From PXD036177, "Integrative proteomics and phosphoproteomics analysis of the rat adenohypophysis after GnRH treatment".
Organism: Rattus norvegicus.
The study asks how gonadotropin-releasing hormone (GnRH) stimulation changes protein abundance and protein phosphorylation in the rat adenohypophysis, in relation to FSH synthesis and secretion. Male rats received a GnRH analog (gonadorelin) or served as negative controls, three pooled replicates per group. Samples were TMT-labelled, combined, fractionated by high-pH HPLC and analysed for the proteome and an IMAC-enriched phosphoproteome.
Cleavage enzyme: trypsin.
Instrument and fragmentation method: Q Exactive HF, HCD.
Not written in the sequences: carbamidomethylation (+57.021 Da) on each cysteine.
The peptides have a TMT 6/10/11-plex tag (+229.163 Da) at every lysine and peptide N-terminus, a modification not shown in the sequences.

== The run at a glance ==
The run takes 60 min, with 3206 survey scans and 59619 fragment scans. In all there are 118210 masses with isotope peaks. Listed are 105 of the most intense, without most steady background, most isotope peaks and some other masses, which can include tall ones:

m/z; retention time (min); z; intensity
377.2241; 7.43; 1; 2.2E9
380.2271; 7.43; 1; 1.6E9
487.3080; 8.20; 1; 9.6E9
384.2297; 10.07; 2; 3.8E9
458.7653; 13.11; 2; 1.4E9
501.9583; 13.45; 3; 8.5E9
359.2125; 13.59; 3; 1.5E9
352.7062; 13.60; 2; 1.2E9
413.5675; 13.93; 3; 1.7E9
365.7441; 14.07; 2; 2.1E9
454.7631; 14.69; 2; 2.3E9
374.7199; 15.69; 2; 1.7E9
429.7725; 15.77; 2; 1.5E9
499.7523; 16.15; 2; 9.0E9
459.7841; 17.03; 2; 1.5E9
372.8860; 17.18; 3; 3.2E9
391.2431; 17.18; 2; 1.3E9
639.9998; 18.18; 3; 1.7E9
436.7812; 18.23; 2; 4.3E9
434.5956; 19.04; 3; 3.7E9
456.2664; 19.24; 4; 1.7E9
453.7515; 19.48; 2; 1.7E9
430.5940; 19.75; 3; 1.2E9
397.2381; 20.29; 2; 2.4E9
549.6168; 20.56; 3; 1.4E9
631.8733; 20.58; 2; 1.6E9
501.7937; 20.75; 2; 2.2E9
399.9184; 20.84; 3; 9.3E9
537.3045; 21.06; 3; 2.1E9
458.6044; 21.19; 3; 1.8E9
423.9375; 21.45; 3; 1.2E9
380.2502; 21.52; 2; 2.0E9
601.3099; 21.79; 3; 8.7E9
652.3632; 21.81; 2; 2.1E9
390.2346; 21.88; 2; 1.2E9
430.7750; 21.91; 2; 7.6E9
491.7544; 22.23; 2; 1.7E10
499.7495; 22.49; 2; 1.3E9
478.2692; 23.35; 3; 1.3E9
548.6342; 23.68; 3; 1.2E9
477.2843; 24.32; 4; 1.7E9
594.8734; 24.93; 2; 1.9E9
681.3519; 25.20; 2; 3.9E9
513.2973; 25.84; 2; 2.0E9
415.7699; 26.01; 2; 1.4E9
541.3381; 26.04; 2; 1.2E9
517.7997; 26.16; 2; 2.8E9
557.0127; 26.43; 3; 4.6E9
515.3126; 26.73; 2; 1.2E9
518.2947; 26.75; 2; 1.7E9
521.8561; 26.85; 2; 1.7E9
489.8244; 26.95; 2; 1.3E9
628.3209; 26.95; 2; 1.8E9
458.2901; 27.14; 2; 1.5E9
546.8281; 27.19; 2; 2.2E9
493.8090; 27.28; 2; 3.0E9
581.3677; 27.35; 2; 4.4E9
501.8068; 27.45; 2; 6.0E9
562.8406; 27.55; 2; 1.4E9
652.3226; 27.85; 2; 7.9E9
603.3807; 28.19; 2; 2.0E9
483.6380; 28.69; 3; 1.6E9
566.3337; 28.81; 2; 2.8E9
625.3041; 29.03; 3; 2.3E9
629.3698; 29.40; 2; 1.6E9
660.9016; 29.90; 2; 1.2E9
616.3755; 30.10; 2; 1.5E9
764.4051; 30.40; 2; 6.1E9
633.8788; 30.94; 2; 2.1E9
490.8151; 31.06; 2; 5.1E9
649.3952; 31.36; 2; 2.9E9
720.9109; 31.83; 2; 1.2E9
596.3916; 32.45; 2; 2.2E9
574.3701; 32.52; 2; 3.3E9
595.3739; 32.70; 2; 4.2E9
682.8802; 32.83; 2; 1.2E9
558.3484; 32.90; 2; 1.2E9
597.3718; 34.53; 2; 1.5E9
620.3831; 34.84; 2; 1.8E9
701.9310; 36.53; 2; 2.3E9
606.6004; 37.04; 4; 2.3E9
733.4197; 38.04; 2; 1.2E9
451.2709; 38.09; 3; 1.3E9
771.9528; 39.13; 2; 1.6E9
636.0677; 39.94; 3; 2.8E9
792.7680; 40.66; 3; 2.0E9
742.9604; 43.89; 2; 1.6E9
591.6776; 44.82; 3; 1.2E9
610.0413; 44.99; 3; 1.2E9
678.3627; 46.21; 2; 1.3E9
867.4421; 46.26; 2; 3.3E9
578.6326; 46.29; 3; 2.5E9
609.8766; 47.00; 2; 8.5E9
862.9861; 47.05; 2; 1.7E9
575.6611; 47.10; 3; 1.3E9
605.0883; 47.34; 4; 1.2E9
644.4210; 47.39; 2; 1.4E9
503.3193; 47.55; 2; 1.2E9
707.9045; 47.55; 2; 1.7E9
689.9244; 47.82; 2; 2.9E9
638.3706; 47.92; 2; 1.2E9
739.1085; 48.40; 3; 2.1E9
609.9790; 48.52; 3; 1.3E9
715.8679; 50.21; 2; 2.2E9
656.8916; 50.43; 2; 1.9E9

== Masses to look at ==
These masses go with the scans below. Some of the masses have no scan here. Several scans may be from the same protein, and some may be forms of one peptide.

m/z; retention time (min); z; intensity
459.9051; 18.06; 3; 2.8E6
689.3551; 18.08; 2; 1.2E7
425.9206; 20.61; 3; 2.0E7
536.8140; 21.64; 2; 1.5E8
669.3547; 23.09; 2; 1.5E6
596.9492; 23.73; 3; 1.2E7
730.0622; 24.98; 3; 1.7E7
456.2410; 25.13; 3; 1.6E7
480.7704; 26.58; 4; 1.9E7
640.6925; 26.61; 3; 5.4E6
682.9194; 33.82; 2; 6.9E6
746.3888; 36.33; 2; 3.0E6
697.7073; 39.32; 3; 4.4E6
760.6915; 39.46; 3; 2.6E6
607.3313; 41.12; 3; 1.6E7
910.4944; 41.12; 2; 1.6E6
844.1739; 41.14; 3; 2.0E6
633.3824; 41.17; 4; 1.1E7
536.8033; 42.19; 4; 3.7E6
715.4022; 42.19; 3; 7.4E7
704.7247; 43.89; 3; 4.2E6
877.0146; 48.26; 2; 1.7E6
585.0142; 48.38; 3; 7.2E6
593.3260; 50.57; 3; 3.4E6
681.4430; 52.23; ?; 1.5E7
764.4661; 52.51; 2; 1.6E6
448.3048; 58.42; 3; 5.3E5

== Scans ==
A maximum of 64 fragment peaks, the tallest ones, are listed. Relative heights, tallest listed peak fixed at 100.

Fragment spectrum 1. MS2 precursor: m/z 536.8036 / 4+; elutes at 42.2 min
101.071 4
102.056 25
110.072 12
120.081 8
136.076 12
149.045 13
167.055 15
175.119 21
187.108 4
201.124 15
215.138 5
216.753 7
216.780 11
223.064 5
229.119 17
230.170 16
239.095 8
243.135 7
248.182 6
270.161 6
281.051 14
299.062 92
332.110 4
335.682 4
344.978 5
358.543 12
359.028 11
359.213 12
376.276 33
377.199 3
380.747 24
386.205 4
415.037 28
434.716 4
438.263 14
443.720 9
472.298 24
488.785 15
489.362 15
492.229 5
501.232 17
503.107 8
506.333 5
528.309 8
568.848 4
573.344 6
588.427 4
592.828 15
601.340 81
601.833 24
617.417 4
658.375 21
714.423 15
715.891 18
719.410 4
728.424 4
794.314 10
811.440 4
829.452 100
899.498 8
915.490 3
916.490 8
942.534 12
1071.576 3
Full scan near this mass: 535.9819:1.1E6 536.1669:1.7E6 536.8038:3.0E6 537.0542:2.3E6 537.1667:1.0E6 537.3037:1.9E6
First choice: EIEIDIEPTDKVER
Estimated probability: 0.99
Peak labels:
829.452: b5
601.340: b3
102.056: immonium E
472.298: b2
380.747: y4++
601.833: y8++
175.119: y1
658.375: y9++
715.891: y10++
229.119: int(ID)
230.170: whole tag
201.124: int(ID-CO)
714.423: b4
592.828: y8-H2O++
488.785: y6++
438.263: y5++
358.543: y7+++
359.213: b1
942.534: b6
899.498: int(PTDKVE)
528.309: y7-H2O++
243.135: int(IE)
573.344: a3
215.138: int(IE-CO)
811.440: b5-H2O
386.205: y3-NH3
1071.576: b7

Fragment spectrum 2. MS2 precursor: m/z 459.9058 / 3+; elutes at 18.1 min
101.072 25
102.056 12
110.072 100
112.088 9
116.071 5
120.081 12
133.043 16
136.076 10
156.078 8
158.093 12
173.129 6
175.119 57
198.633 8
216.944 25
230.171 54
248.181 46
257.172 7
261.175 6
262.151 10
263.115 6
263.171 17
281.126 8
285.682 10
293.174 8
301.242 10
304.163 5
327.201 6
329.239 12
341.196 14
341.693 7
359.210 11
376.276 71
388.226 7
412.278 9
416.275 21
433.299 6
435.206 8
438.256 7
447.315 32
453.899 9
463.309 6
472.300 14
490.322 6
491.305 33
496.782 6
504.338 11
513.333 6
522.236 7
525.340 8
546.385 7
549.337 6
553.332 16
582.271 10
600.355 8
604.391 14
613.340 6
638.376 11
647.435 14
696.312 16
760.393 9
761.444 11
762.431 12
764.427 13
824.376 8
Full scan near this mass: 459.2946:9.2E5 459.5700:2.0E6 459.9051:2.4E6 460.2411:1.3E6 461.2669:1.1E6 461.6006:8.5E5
First choice: VSHQNFMER picked at isotope +1
Estimated probability: 0.90
Peak labels:
110.072: immonium H
175.119: y1
230.171: whole tag
101.072: immonium Q
416.275: b2
553.332: b3
696.312: y5
341.196: b4++
329.239: b1
158.093: y1-NH3
102.056: immonium E
120.081: immonium F
301.242: a1
582.271: y4
112.088: immonium R-NH3
453.899: prec-NH3+++
435.206: y3
525.340: a3
824.376: y6
304.163: y2

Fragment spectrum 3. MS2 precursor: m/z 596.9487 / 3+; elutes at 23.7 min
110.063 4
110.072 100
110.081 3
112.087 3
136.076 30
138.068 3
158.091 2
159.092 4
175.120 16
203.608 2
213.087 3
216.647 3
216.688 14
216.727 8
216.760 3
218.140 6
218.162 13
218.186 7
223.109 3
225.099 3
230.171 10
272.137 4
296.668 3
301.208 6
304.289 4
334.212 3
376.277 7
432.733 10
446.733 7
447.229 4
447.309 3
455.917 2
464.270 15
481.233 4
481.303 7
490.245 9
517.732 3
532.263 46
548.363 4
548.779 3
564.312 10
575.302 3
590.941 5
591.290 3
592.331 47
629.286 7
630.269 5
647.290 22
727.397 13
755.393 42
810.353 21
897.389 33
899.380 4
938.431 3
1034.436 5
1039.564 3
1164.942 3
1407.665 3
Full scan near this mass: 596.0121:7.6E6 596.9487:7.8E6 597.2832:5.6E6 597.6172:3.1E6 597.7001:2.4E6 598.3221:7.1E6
First choice: AYQYHSYN[Deamidated]GWNR
Estimated probability: 0.99
Peak labels:
110.072: immonium H
592.331: b3
532.263: y4
755.393: b4
897.389: y7
136.076: immonium Y
647.290: y5
810.353: y6
175.120: y1
464.270: b2
727.397: a4
230.171: whole tag
490.245: b6++
446.733: b5++
629.286: b8++
301.208: b1
590.941: prec-H2O+++
1034.436: y8
630.269: y5-NH3
481.233: b6-H2O++
159.092: immonium W
272.137: y2-NH3
517.732: y8++
112.087: immonium R-NH3
575.302: b3-NH3
225.099: int(HS)
158.091: y1-NH3

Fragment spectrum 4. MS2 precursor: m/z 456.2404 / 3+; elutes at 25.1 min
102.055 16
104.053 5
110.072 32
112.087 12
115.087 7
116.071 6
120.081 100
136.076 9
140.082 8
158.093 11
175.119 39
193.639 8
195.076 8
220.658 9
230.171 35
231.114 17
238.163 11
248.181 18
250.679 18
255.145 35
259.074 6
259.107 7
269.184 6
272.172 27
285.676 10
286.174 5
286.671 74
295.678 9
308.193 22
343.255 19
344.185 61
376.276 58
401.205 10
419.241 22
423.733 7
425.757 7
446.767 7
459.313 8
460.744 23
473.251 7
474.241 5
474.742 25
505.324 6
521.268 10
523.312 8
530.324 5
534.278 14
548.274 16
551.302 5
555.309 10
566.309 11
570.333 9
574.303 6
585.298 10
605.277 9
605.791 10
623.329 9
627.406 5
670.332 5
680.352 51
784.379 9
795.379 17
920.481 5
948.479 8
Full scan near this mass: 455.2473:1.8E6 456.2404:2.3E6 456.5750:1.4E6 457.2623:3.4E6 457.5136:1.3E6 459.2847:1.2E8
First choice: RADDGGFFPR
Estimated probability: 0.99
Peak labels:
120.081: immonium F
286.671: b3++
344.185: b4++
680.352: y6
175.119: y1
255.145: y2-NH3
230.171: whole tag
272.172: y2
474.742: b7++
419.241: y3
795.379: y7
548.274: b8++
112.087: immonium R-NH3
566.309: y4
158.093: y1-NH3
555.309: b3-NH3
401.205: b6++
623.329: y5
784.379: b6-NH3
948.479: b7
193.639: b1++
920.481: a7
670.332: b4-NH3

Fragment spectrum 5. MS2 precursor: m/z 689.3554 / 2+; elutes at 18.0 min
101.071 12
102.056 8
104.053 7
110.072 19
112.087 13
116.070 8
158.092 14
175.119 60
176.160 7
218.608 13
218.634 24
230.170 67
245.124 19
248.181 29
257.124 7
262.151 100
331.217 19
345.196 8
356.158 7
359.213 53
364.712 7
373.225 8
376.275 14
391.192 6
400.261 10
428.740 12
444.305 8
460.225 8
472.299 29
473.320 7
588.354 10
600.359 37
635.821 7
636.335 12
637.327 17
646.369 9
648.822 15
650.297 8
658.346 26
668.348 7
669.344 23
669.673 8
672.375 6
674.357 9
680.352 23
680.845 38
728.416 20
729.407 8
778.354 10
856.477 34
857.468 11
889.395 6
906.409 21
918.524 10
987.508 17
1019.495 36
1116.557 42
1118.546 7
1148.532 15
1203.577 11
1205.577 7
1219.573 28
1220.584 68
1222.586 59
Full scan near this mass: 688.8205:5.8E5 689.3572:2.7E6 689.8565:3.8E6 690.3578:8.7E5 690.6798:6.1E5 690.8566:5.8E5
First choice: EIQQQMESR
Estimated probability: 0.99
Peak labels:
262.151: y2
230.170: whole tag
175.119: y1
359.213: b1
1116.557: b7
680.845: prec-NH3++
600.359: b3
1019.495: y8
856.477: b5
472.299: b2
680.352: prec-H2O++
906.409: y7
728.416: b4
245.124: y2-NH3
331.217: a1
987.508: b6
158.092: y1-NH3
112.087: immonium R-NH3
101.071: immonium Q
1203.577: b8
778.354: y6
102.056: immonium E
444.305: a2
650.297: y5
104.053: immonium M
257.124: int(QQ)
391.192: y3
889.395: y7-NH3

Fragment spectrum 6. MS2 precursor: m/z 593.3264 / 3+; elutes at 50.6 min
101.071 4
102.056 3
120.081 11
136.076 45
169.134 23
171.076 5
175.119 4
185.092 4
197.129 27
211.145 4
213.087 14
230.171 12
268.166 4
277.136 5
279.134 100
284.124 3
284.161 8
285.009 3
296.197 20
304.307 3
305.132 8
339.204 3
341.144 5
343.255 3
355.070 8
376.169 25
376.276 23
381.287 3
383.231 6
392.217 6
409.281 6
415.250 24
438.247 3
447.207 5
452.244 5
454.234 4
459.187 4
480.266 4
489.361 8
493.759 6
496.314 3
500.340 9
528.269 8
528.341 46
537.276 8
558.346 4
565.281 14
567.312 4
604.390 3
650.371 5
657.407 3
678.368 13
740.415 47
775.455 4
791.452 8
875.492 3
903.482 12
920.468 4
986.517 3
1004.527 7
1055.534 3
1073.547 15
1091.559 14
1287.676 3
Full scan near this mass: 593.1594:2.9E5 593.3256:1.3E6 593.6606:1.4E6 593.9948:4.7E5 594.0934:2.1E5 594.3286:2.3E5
First choice: GQLPDYTSPVVLPY
Estimated probability: 0.99
Peak labels:
279.134: y2
740.415: b5
528.341: b3
136.076: immonium Y
197.129: int(PV)
415.250: b2
169.134: int(PV-CO)
296.197: int(PVV)
1073.547: b8-H2O
1091.559: b8
213.087: int(PD)
903.482: b6
230.171: whole tag
500.340: a3
284.161: int(SPV)
1004.527: b7
392.217: y3
409.281: int(PVVL)
383.231: int(SPVV)
185.092: int(SP)
454.234: int(QLPD)
101.071: immonium Q
211.145: int(LP)
986.517: b7-H2O
339.204: int(QLP)
1287.676: b10
875.492: y8

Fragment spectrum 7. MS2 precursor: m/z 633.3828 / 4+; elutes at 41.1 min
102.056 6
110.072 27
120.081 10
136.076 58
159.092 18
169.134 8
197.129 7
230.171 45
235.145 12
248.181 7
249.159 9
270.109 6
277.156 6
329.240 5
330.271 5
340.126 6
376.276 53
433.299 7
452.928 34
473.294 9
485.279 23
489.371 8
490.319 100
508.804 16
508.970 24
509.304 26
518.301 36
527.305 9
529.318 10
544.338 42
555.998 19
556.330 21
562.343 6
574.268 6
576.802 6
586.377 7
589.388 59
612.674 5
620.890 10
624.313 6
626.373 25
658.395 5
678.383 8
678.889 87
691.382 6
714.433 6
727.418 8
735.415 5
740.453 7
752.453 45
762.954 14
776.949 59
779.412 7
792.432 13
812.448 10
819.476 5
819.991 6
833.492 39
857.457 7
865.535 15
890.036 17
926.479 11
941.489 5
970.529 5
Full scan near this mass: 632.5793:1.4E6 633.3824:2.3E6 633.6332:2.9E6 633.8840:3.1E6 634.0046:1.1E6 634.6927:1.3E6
First choice: VTHYKPGDPVILYVNK
Estimated probability: 0.99
Peak labels:
490.319: y2
678.889: b8++
589.388: y3
776.949: b10++
136.076: immonium Y
376.276: y1
230.171: whole tag
752.453: y4
544.338: b5++
833.492: b11++
518.301: b10+++
452.928: b8+++
110.072: immonium H
485.279: b9+++
556.330: b11+++ isotope
555.998: b11+++
890.036: b12++
865.535: y5
249.159: int(LY-CO)
473.294: y2-NH3
169.134: int(PV-CO)
727.418: b9++
197.129: int(PV)
270.109: int(PGD)
277.156: int(LY)
329.240: b1

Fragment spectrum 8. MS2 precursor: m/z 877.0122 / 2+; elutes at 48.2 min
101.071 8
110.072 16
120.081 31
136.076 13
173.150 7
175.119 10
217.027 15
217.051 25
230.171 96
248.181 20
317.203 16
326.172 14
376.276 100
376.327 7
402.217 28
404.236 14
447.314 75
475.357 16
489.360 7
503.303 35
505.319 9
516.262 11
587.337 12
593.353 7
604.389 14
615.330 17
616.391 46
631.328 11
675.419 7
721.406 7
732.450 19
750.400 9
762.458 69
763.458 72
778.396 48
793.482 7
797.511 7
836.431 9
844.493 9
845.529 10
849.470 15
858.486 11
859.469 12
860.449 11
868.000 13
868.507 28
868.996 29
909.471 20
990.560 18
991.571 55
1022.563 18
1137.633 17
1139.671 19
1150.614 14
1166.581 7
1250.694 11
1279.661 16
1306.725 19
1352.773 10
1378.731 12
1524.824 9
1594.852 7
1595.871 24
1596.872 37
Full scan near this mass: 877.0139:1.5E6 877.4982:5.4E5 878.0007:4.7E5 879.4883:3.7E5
First choice: SSVLFLN[Deamidated]SLDAK
Estimated probability: 0.98
Peak labels:
376.276: y1
230.171: whole tag
447.314: y2
763.458: b5
762.458: y5
991.571: b7
616.391: b4
503.303: b3
120.081: immonium F
868.507: prec-NH3++
1306.725: b10
990.560: y7
1137.633: y8
317.203: b1
404.236: b2
868.000: prec-H2O++
859.469: y6-H2O
860.449: y6-NH3
675.419: y4

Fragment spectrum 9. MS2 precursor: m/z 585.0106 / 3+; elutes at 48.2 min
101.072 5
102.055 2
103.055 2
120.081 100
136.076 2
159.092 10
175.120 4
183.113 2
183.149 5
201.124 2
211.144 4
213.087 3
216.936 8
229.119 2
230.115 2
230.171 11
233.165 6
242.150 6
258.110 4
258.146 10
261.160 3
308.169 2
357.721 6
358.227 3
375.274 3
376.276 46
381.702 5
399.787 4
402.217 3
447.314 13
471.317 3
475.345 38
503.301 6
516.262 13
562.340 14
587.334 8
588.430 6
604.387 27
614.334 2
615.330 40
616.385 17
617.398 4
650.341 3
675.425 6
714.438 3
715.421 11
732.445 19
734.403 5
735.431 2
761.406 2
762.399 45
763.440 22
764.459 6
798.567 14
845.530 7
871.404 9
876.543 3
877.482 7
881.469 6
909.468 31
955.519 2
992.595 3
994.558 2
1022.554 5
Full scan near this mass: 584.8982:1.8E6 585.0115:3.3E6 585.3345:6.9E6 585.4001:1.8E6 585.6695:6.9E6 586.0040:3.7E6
The same neutral mass as scan 8, in a different charge state and at about the same time. Recurring here: scan 8's b3, b4, y1, y2 and y4.
First choice: SSVLFLN[Deamidated]SLDAK
Estimated probability: 0.65
Peak labels:
120.081: immonium F
376.276: y1
616.385: b4
562.340: y3
447.314: y2
230.171: whole tag
877.482: y6
503.301: b3
675.425: y4
876.543: b6

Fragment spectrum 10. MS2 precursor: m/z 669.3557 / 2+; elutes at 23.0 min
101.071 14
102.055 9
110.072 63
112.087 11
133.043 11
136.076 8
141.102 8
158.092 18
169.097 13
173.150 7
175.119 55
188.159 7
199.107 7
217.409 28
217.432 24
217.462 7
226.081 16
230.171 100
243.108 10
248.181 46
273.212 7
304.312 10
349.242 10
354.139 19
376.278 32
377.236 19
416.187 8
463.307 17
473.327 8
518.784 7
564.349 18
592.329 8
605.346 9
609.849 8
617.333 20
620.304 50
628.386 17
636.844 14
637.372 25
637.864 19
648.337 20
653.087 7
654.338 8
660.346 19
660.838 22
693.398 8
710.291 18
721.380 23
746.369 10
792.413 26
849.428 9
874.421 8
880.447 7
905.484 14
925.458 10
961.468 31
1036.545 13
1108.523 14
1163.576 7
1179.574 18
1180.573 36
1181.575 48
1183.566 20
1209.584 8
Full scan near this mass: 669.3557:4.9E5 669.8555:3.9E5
First choice: FSQEAINSGR
Estimated probability: 0.99
Peak labels:
230.171: whole tag
175.119: y1
961.468: y9
792.413: b5
721.380: b4
660.838: prec-NH3++
617.333: y6
660.346: prec-H2O++
377.236: b1
158.092: y1-NH3
101.071: immonium Q
905.484: b6
112.087: immonium R-NH3
349.242: a1
746.369: y7
102.055: immonium E
874.421: y8
592.329: b3
416.187: y4-NH3
1163.576: b9

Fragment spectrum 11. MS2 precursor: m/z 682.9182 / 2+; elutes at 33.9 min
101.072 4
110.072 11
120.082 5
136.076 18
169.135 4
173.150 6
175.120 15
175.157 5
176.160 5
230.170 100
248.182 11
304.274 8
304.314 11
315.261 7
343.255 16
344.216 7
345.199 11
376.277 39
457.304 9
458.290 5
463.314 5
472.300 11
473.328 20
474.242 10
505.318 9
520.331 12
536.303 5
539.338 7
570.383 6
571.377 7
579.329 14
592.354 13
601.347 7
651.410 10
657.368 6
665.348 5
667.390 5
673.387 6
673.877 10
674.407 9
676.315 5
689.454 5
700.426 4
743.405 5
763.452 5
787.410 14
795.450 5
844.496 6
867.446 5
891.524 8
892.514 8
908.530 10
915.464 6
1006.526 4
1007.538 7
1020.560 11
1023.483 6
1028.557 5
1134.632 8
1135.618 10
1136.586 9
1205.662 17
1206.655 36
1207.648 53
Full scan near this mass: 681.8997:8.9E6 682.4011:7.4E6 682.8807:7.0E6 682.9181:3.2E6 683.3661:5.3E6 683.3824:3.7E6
First choice: NIIQQYK
Estimated probability: 0.30
Could also be: NLIQQYK - 0.30; NLLQQYK - 0.30
Mass alone cannot separate the I and L versions.
Peak labels, taking the likeliest candidate:
230.170: whole tag
376.277: y1
136.076: immonium Y
908.530: y5
457.304: b2
674.407: prec-NH3++
891.524: y5-NH3
539.338: y2
344.216: b1
570.383: b3
795.450: y4
667.390: y3
101.072: immonium Q

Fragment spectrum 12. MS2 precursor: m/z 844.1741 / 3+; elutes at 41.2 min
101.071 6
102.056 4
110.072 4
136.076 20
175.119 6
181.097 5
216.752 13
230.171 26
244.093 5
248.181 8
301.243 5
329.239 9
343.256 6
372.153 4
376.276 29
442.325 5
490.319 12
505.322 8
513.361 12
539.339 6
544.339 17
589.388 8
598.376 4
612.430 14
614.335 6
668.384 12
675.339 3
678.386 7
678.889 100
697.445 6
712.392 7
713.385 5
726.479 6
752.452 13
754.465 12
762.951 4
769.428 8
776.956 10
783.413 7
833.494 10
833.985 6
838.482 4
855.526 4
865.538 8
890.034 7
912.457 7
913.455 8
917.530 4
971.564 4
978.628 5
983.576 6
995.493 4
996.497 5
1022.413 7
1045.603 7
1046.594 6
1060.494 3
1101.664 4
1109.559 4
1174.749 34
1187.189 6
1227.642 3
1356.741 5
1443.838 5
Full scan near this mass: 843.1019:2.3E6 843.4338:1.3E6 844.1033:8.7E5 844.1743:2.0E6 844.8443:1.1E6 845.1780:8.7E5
The same neutral mass as scan 7, at another charge and at about the same time. The peaks in common include scan 7's b10++, b11++, b12++, y1, y2, y3, y4 and y5.
First choice: VTHYKPGDPVILYVNK
Estimated probability: 0.99
Peak labels:
678.889: b8++
1174.749: y8
376.276: y1
230.171: whole tag
136.076: immonium Y
544.339: b5++
752.452: y4
490.319: y2
833.494: b11++
776.956: b10++
329.239: b1
865.538: y5
589.388: y3
890.034: b12++
712.392: b4-H2O
1443.838: y11
978.628: y6
301.243: a1
971.564: b13++
110.072: immonium H

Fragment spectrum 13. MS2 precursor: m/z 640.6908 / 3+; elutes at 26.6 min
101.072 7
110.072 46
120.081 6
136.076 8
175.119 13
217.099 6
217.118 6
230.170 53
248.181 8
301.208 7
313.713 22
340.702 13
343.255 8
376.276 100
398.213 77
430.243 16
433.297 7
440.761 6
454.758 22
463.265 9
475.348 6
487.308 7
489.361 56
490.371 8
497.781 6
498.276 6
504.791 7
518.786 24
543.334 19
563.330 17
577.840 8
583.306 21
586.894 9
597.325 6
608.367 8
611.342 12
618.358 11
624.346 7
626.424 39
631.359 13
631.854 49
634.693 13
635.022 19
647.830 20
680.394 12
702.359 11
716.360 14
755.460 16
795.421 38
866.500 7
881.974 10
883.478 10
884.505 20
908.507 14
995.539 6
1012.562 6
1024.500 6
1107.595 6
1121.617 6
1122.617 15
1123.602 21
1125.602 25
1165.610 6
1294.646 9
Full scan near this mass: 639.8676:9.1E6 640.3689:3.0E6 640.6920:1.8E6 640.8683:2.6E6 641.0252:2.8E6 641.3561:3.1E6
First choice: AEIHDLQEEHIK
Estimated probability: 0.99
Peak labels:
376.276: y1
398.213: b5++
489.361: y2
230.170: whole tag
110.072: immonium H
626.424: y3
795.421: b5
518.786: b7++
454.758: b6++
313.713: y3++
583.306: b8++
647.830: b9++
884.505: y5
635.022: prec-NH3+++
543.334: b3
563.330: y7++
755.460: y4
716.360: b10++
908.507: b6
340.702: b4++
634.693: prec-H2O+++
680.394: b4
1294.646: b9
101.072: immonium Q
866.500: y5-H2O
301.208: b1
1165.610: b8
1012.562: y6
995.539: y6-NH3
498.276: y6-NH3++
497.781: y6-H2O++

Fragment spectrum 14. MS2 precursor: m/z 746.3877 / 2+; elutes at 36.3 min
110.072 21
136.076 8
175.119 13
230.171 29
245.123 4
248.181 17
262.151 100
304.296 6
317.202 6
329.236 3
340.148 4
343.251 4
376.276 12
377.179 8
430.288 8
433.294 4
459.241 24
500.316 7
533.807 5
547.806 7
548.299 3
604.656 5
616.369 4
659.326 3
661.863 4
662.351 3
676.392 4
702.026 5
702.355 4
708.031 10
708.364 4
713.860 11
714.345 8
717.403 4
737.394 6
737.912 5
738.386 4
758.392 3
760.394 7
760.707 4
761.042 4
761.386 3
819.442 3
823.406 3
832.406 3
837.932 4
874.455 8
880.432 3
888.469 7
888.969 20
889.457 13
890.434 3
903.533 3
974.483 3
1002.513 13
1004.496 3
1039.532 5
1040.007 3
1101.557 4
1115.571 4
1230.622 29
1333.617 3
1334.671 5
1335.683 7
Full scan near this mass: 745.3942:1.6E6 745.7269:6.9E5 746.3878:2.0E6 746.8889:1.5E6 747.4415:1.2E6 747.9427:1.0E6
First choice: SIWEEQIN[Deamidated]SR
Estimated probability: 0.99
Peak labels:
262.151: y2
1230.622: b8
230.171: whole tag
1002.513: b6
175.119: y1
377.179: y3
430.288: b2
874.455: b5
317.202: b1
616.369: b3
245.123: y2-NH3

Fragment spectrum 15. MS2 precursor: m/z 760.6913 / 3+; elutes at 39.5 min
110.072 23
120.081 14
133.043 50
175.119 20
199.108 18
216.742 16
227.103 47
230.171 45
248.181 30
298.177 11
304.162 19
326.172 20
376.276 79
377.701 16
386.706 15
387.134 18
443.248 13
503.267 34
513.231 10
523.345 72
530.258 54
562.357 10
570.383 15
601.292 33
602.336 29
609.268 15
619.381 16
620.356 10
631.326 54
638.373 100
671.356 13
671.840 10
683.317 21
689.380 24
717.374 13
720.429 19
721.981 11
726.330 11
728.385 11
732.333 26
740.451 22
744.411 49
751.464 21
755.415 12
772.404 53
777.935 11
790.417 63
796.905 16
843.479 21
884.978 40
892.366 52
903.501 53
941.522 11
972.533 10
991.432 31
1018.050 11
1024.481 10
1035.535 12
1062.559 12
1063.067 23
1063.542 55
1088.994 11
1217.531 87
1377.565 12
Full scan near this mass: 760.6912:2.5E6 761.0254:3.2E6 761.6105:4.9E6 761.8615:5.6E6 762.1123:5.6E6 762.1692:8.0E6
First choice: ASDVSTLCPEVCMAPEER
Estimated probability: 0.99
Peak labels:
1217.531: y10
790.417: b6
530.258: y4
903.501: b7
772.404: b6-H2O
892.366: y7
133.043: immonium C(cam)
230.171: whole tag
503.267: b3
601.292: y5
991.432: y8
602.336: b4
732.333: y6
175.119: y1
326.172: int(PEV)
304.162: y2
387.134: int(CPE)
609.268: y10++
671.356: b5-H2O
1377.565: y11
513.231: y4-NH3

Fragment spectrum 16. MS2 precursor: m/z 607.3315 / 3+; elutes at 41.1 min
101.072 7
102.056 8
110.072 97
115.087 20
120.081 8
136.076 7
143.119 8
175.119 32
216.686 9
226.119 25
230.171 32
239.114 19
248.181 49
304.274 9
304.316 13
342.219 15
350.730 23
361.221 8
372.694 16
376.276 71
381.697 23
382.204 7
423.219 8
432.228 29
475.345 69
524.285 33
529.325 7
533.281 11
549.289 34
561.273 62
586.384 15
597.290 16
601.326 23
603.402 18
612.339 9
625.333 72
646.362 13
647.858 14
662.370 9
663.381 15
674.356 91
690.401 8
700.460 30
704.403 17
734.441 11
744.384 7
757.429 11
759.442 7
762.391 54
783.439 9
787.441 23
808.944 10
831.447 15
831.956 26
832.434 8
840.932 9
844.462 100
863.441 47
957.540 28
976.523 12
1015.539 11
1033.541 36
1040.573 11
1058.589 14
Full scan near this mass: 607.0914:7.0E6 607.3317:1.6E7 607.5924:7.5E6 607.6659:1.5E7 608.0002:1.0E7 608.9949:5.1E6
First choice: SDELLGLTHTYSVR
Estimated probability: 0.99
Peak labels:
844.462: b6
110.072: immonium H
674.356: b4
625.333: y5
561.273: b3
762.391: y6
863.441: y7
1033.541: y9
524.285: y4
230.171: whole tag
175.119: y1
432.228: b2
957.540: b7
381.697: y6++
601.326: prec-H2O+++
787.441: b5
239.114: int(TH)
372.694: y6-H2O++
1058.589: b8
646.362: a4
976.523: y8
1040.573: b8-H2O
533.281: a3
1015.539: y9-H2O
423.219: y7-H2O++
102.056: immonium E
361.221: y3
759.442: a5
744.384: y6-H2O
136.076: immonium Y

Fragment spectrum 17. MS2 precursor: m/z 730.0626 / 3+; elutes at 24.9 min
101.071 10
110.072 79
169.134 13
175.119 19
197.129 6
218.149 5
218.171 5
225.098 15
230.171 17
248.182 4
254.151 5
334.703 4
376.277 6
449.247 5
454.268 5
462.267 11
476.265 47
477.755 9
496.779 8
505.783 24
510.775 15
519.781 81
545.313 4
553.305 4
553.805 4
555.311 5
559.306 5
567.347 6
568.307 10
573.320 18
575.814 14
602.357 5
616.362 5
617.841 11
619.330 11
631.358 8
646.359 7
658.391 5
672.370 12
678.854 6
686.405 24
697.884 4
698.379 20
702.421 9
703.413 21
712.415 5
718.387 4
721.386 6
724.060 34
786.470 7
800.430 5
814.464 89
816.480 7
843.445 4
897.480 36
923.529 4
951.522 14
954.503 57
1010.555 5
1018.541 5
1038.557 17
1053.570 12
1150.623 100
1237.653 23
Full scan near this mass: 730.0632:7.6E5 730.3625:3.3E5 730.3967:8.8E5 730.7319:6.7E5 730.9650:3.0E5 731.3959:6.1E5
First choice: GQGTLQHSPVGPAGPASIER
Estimated probability: 0.99
Peak labels:
1150.623: y12
814.464: b6
519.781: b8++
110.072: immonium H
954.503: y10
476.265: b7++
897.480: y9
724.060: prec-H2O+++
686.405: b5
1237.653: y13
175.119: y1
573.320: b4
230.171: whole tag
1038.557: b8
225.098: int(HS)
510.775: b8-H2O++
575.814: y12++
951.522: b7
169.134: int(PV-CO)
1053.570: y11
672.370: y6
619.330: y13++
617.841: b10++
101.071: immonium Q
568.307: b9++
477.755: y10++
786.470: a6
646.359: b11++
678.854: y14-H2O++
721.386: b13-H2O++
197.129: int(PV)
559.306: b9-H2O++
800.430: y8
1010.555: a8
254.151: int(PVG)
555.311: b4-H2O
449.247: y9++
923.529: a7

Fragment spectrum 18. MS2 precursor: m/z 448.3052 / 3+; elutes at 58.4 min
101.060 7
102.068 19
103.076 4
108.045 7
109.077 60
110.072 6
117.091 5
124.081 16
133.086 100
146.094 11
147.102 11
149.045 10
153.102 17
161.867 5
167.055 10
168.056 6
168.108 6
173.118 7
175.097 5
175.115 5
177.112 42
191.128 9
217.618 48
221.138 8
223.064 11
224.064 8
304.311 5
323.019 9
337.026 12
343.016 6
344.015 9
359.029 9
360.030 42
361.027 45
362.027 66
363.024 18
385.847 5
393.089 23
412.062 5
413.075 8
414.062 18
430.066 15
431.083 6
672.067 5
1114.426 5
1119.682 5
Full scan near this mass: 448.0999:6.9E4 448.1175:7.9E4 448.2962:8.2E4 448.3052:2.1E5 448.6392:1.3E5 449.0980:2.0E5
First choice: no reliable match

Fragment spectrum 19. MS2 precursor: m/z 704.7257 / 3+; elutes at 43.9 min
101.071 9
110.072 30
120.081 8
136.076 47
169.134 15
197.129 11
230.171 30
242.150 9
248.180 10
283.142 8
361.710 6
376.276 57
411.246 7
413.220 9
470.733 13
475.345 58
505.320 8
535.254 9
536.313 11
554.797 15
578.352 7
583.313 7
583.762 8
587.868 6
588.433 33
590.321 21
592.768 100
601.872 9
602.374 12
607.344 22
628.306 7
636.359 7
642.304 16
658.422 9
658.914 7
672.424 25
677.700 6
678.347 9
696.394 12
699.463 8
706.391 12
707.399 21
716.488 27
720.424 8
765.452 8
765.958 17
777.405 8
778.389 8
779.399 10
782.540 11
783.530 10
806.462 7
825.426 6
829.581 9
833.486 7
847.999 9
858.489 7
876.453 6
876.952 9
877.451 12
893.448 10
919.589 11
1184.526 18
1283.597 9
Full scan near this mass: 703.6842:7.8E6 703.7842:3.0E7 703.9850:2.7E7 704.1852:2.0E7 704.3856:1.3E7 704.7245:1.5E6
First choice: DHTLEDEDVIQIVK
Estimated probability: 0.99
Peak labels:
592.768: b8++
475.345: y2
376.276: y1
588.433: y3
230.171: whole tag
110.072: immonium H
716.488: y4
1184.526: b8
642.304: b9++
470.733: b6++
696.394: b4
1283.597: b9
242.150: int(IQ)
413.220: b5++
101.071: immonium Q
535.254: b7++
583.762: b8-H2O++
699.463: y4-NH3
578.352: y8-NH3++
825.426: b5

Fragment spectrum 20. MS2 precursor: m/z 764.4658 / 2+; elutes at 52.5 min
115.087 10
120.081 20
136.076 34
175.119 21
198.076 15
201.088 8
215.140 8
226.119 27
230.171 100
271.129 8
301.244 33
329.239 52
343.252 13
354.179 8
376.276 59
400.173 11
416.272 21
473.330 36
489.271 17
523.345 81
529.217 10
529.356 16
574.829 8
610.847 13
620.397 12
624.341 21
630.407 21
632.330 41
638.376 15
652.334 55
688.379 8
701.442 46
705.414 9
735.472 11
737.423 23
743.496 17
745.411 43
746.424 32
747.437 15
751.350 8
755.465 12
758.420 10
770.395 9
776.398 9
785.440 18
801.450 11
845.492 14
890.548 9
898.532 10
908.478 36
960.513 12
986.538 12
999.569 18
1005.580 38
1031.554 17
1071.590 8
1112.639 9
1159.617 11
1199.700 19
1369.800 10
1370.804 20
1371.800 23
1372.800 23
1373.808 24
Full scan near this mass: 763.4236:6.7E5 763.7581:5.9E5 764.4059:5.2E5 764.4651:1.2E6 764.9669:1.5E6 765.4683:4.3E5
First choice: VSLTLFDFK
Estimated probability: 0.99
Peak labels:
230.171: whole tag
523.345: y2
376.276: y1
329.239: b1
1005.580: b7
301.244: a1
416.272: b2
630.407: b4
120.081: immonium F
1199.700: y8
785.440: y4
999.569: y6
743.496: b5
529.356: b3
638.376: y3
755.465: prec-H2O++
898.532: y5
1112.639: y7
890.548: b6

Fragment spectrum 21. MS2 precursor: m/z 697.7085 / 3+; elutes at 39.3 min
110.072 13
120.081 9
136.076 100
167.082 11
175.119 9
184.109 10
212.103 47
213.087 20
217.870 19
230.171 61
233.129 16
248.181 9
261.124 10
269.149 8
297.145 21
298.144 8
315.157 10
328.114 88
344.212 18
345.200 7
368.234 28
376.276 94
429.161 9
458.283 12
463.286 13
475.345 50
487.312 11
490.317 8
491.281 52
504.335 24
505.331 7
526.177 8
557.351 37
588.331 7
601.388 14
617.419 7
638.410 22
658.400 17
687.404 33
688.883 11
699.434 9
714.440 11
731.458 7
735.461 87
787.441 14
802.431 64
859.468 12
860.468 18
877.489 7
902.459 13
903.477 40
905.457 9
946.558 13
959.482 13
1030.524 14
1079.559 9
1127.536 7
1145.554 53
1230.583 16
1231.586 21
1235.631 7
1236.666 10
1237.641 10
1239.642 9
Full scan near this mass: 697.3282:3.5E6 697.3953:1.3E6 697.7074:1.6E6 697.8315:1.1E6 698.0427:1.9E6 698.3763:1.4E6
First choice: DLVTEDGADPNPYVK
Estimated probability: 0.99
Peak labels:
136.076: immonium Y
376.276: y1
735.461: y4
230.171: whole tag
1145.554: b9
475.345: y2
212.103: int(PN)
557.351: b3
368.234: y4++
638.410: y3
213.087: int(DP)
658.400: b4
233.129: int(PY-CO)
787.441: b5
1030.524: b8
946.558: y6
902.459: b6
959.482: b7
458.283: b2
184.109: int(PN-CO)
261.124: int(PY)
345.200: b1
1127.536: b9-H2O

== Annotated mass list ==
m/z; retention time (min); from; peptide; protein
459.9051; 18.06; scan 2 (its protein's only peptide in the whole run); VSHQNFMER picked at isotope +1; Myo19 (rests on one peptide)
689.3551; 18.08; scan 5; EIQQQMESR; Kif3b
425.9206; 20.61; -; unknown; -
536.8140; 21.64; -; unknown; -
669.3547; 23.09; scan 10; FSQEAINSGR; Cspg4
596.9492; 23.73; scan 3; AYQYHSYN[Deamidated]GWNR; Dnajc10
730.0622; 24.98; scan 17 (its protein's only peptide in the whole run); GQGTLQHSPVGPAGPASIER; Cstf2 (rests on one peptide)
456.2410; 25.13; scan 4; RADDGGFFPR; Tm9sf1
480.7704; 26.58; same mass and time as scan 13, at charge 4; AEIHDLQEEHIK; Kif3b
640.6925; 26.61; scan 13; AEIHDLQEEHIK; Kif3b
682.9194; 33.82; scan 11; NIIQQYK (I or L uncertain); Pik3c2a
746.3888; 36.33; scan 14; SIWEEQIN[Deamidated]SR; Dnajc10
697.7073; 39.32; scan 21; DLVTEDGADPNPYVK; Pik3c2a
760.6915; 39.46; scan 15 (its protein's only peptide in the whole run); ASDVSTLCPEVCMAPEER; Cnst (rests on one peptide)
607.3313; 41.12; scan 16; SDELLGLTHTYSVR; Tm9sf1
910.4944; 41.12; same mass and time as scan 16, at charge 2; SDELLGLTHTYSVR; Tm9sf1
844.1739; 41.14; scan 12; VTHYKPGDPVILYVNK; Tm9sf1
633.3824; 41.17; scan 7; VTHYKPGDPVILYVNK; Tm9sf1
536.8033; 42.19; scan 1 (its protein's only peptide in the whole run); EIEIDIEPTDKVER; Nedd8 (rests on one peptide)
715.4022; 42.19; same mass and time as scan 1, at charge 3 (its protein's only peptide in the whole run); EIEIDIEPTDKVER; Nedd8 (rests on one peptide)
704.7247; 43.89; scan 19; DHTLEDEDVIQIVK; Drg1
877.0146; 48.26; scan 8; SSVLFLN[Deamidated]SLDAK; Dnajc10
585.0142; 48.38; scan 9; SSVLFLN[Deamidated]SLDAK (uncertain); Dnajc10, if the peptide is right
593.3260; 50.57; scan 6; GQLPDYTSPVVLPY; Drg1
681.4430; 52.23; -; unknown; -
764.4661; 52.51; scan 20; VSLTLFDFK; Pik3c2a
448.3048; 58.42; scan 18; unknown; -

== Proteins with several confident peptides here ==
- Scans 3, 8 and 14: 3 peptides of DnaJ homolog subfamily C member 10 (Dnajc10, Q498R3). These scans cover residues 326-337, 644-655 and 757-766 of its 793 residues. Scan 9 may belong here too.
- Scans 4, 7, 12 and 16: 3 peptides of Transmembrane 9 superfamily member 1 (Tm9sf1, Q66HF2). These scans cover residues 33-48, 194-207 and 221-230 of its 589 residues.
- Scans 5 and 13: 2 peptides of Kinesin-like protein (Kif3b, A0ABK0LAF7). These scans cover residues 508-516 and 553-564 of its 747 residues.
- Scans 6 and 19: 2 peptides of Developmentally-regulated GTP-binding protein 1 (Drg1, Q5I0F0). These scans cover residues 300-313 and 353-366 of its 367 residues.
- Scans 11, 20 and 21: 3 peptides of Phosphatidylinositol 4-phosphate 3-kinase C2 domain-containing subunit alpha (Pik3c2a, D3ZTF6). These scans cover residues 792-800, 858-864 and 1584-1598 of its 1687 residues.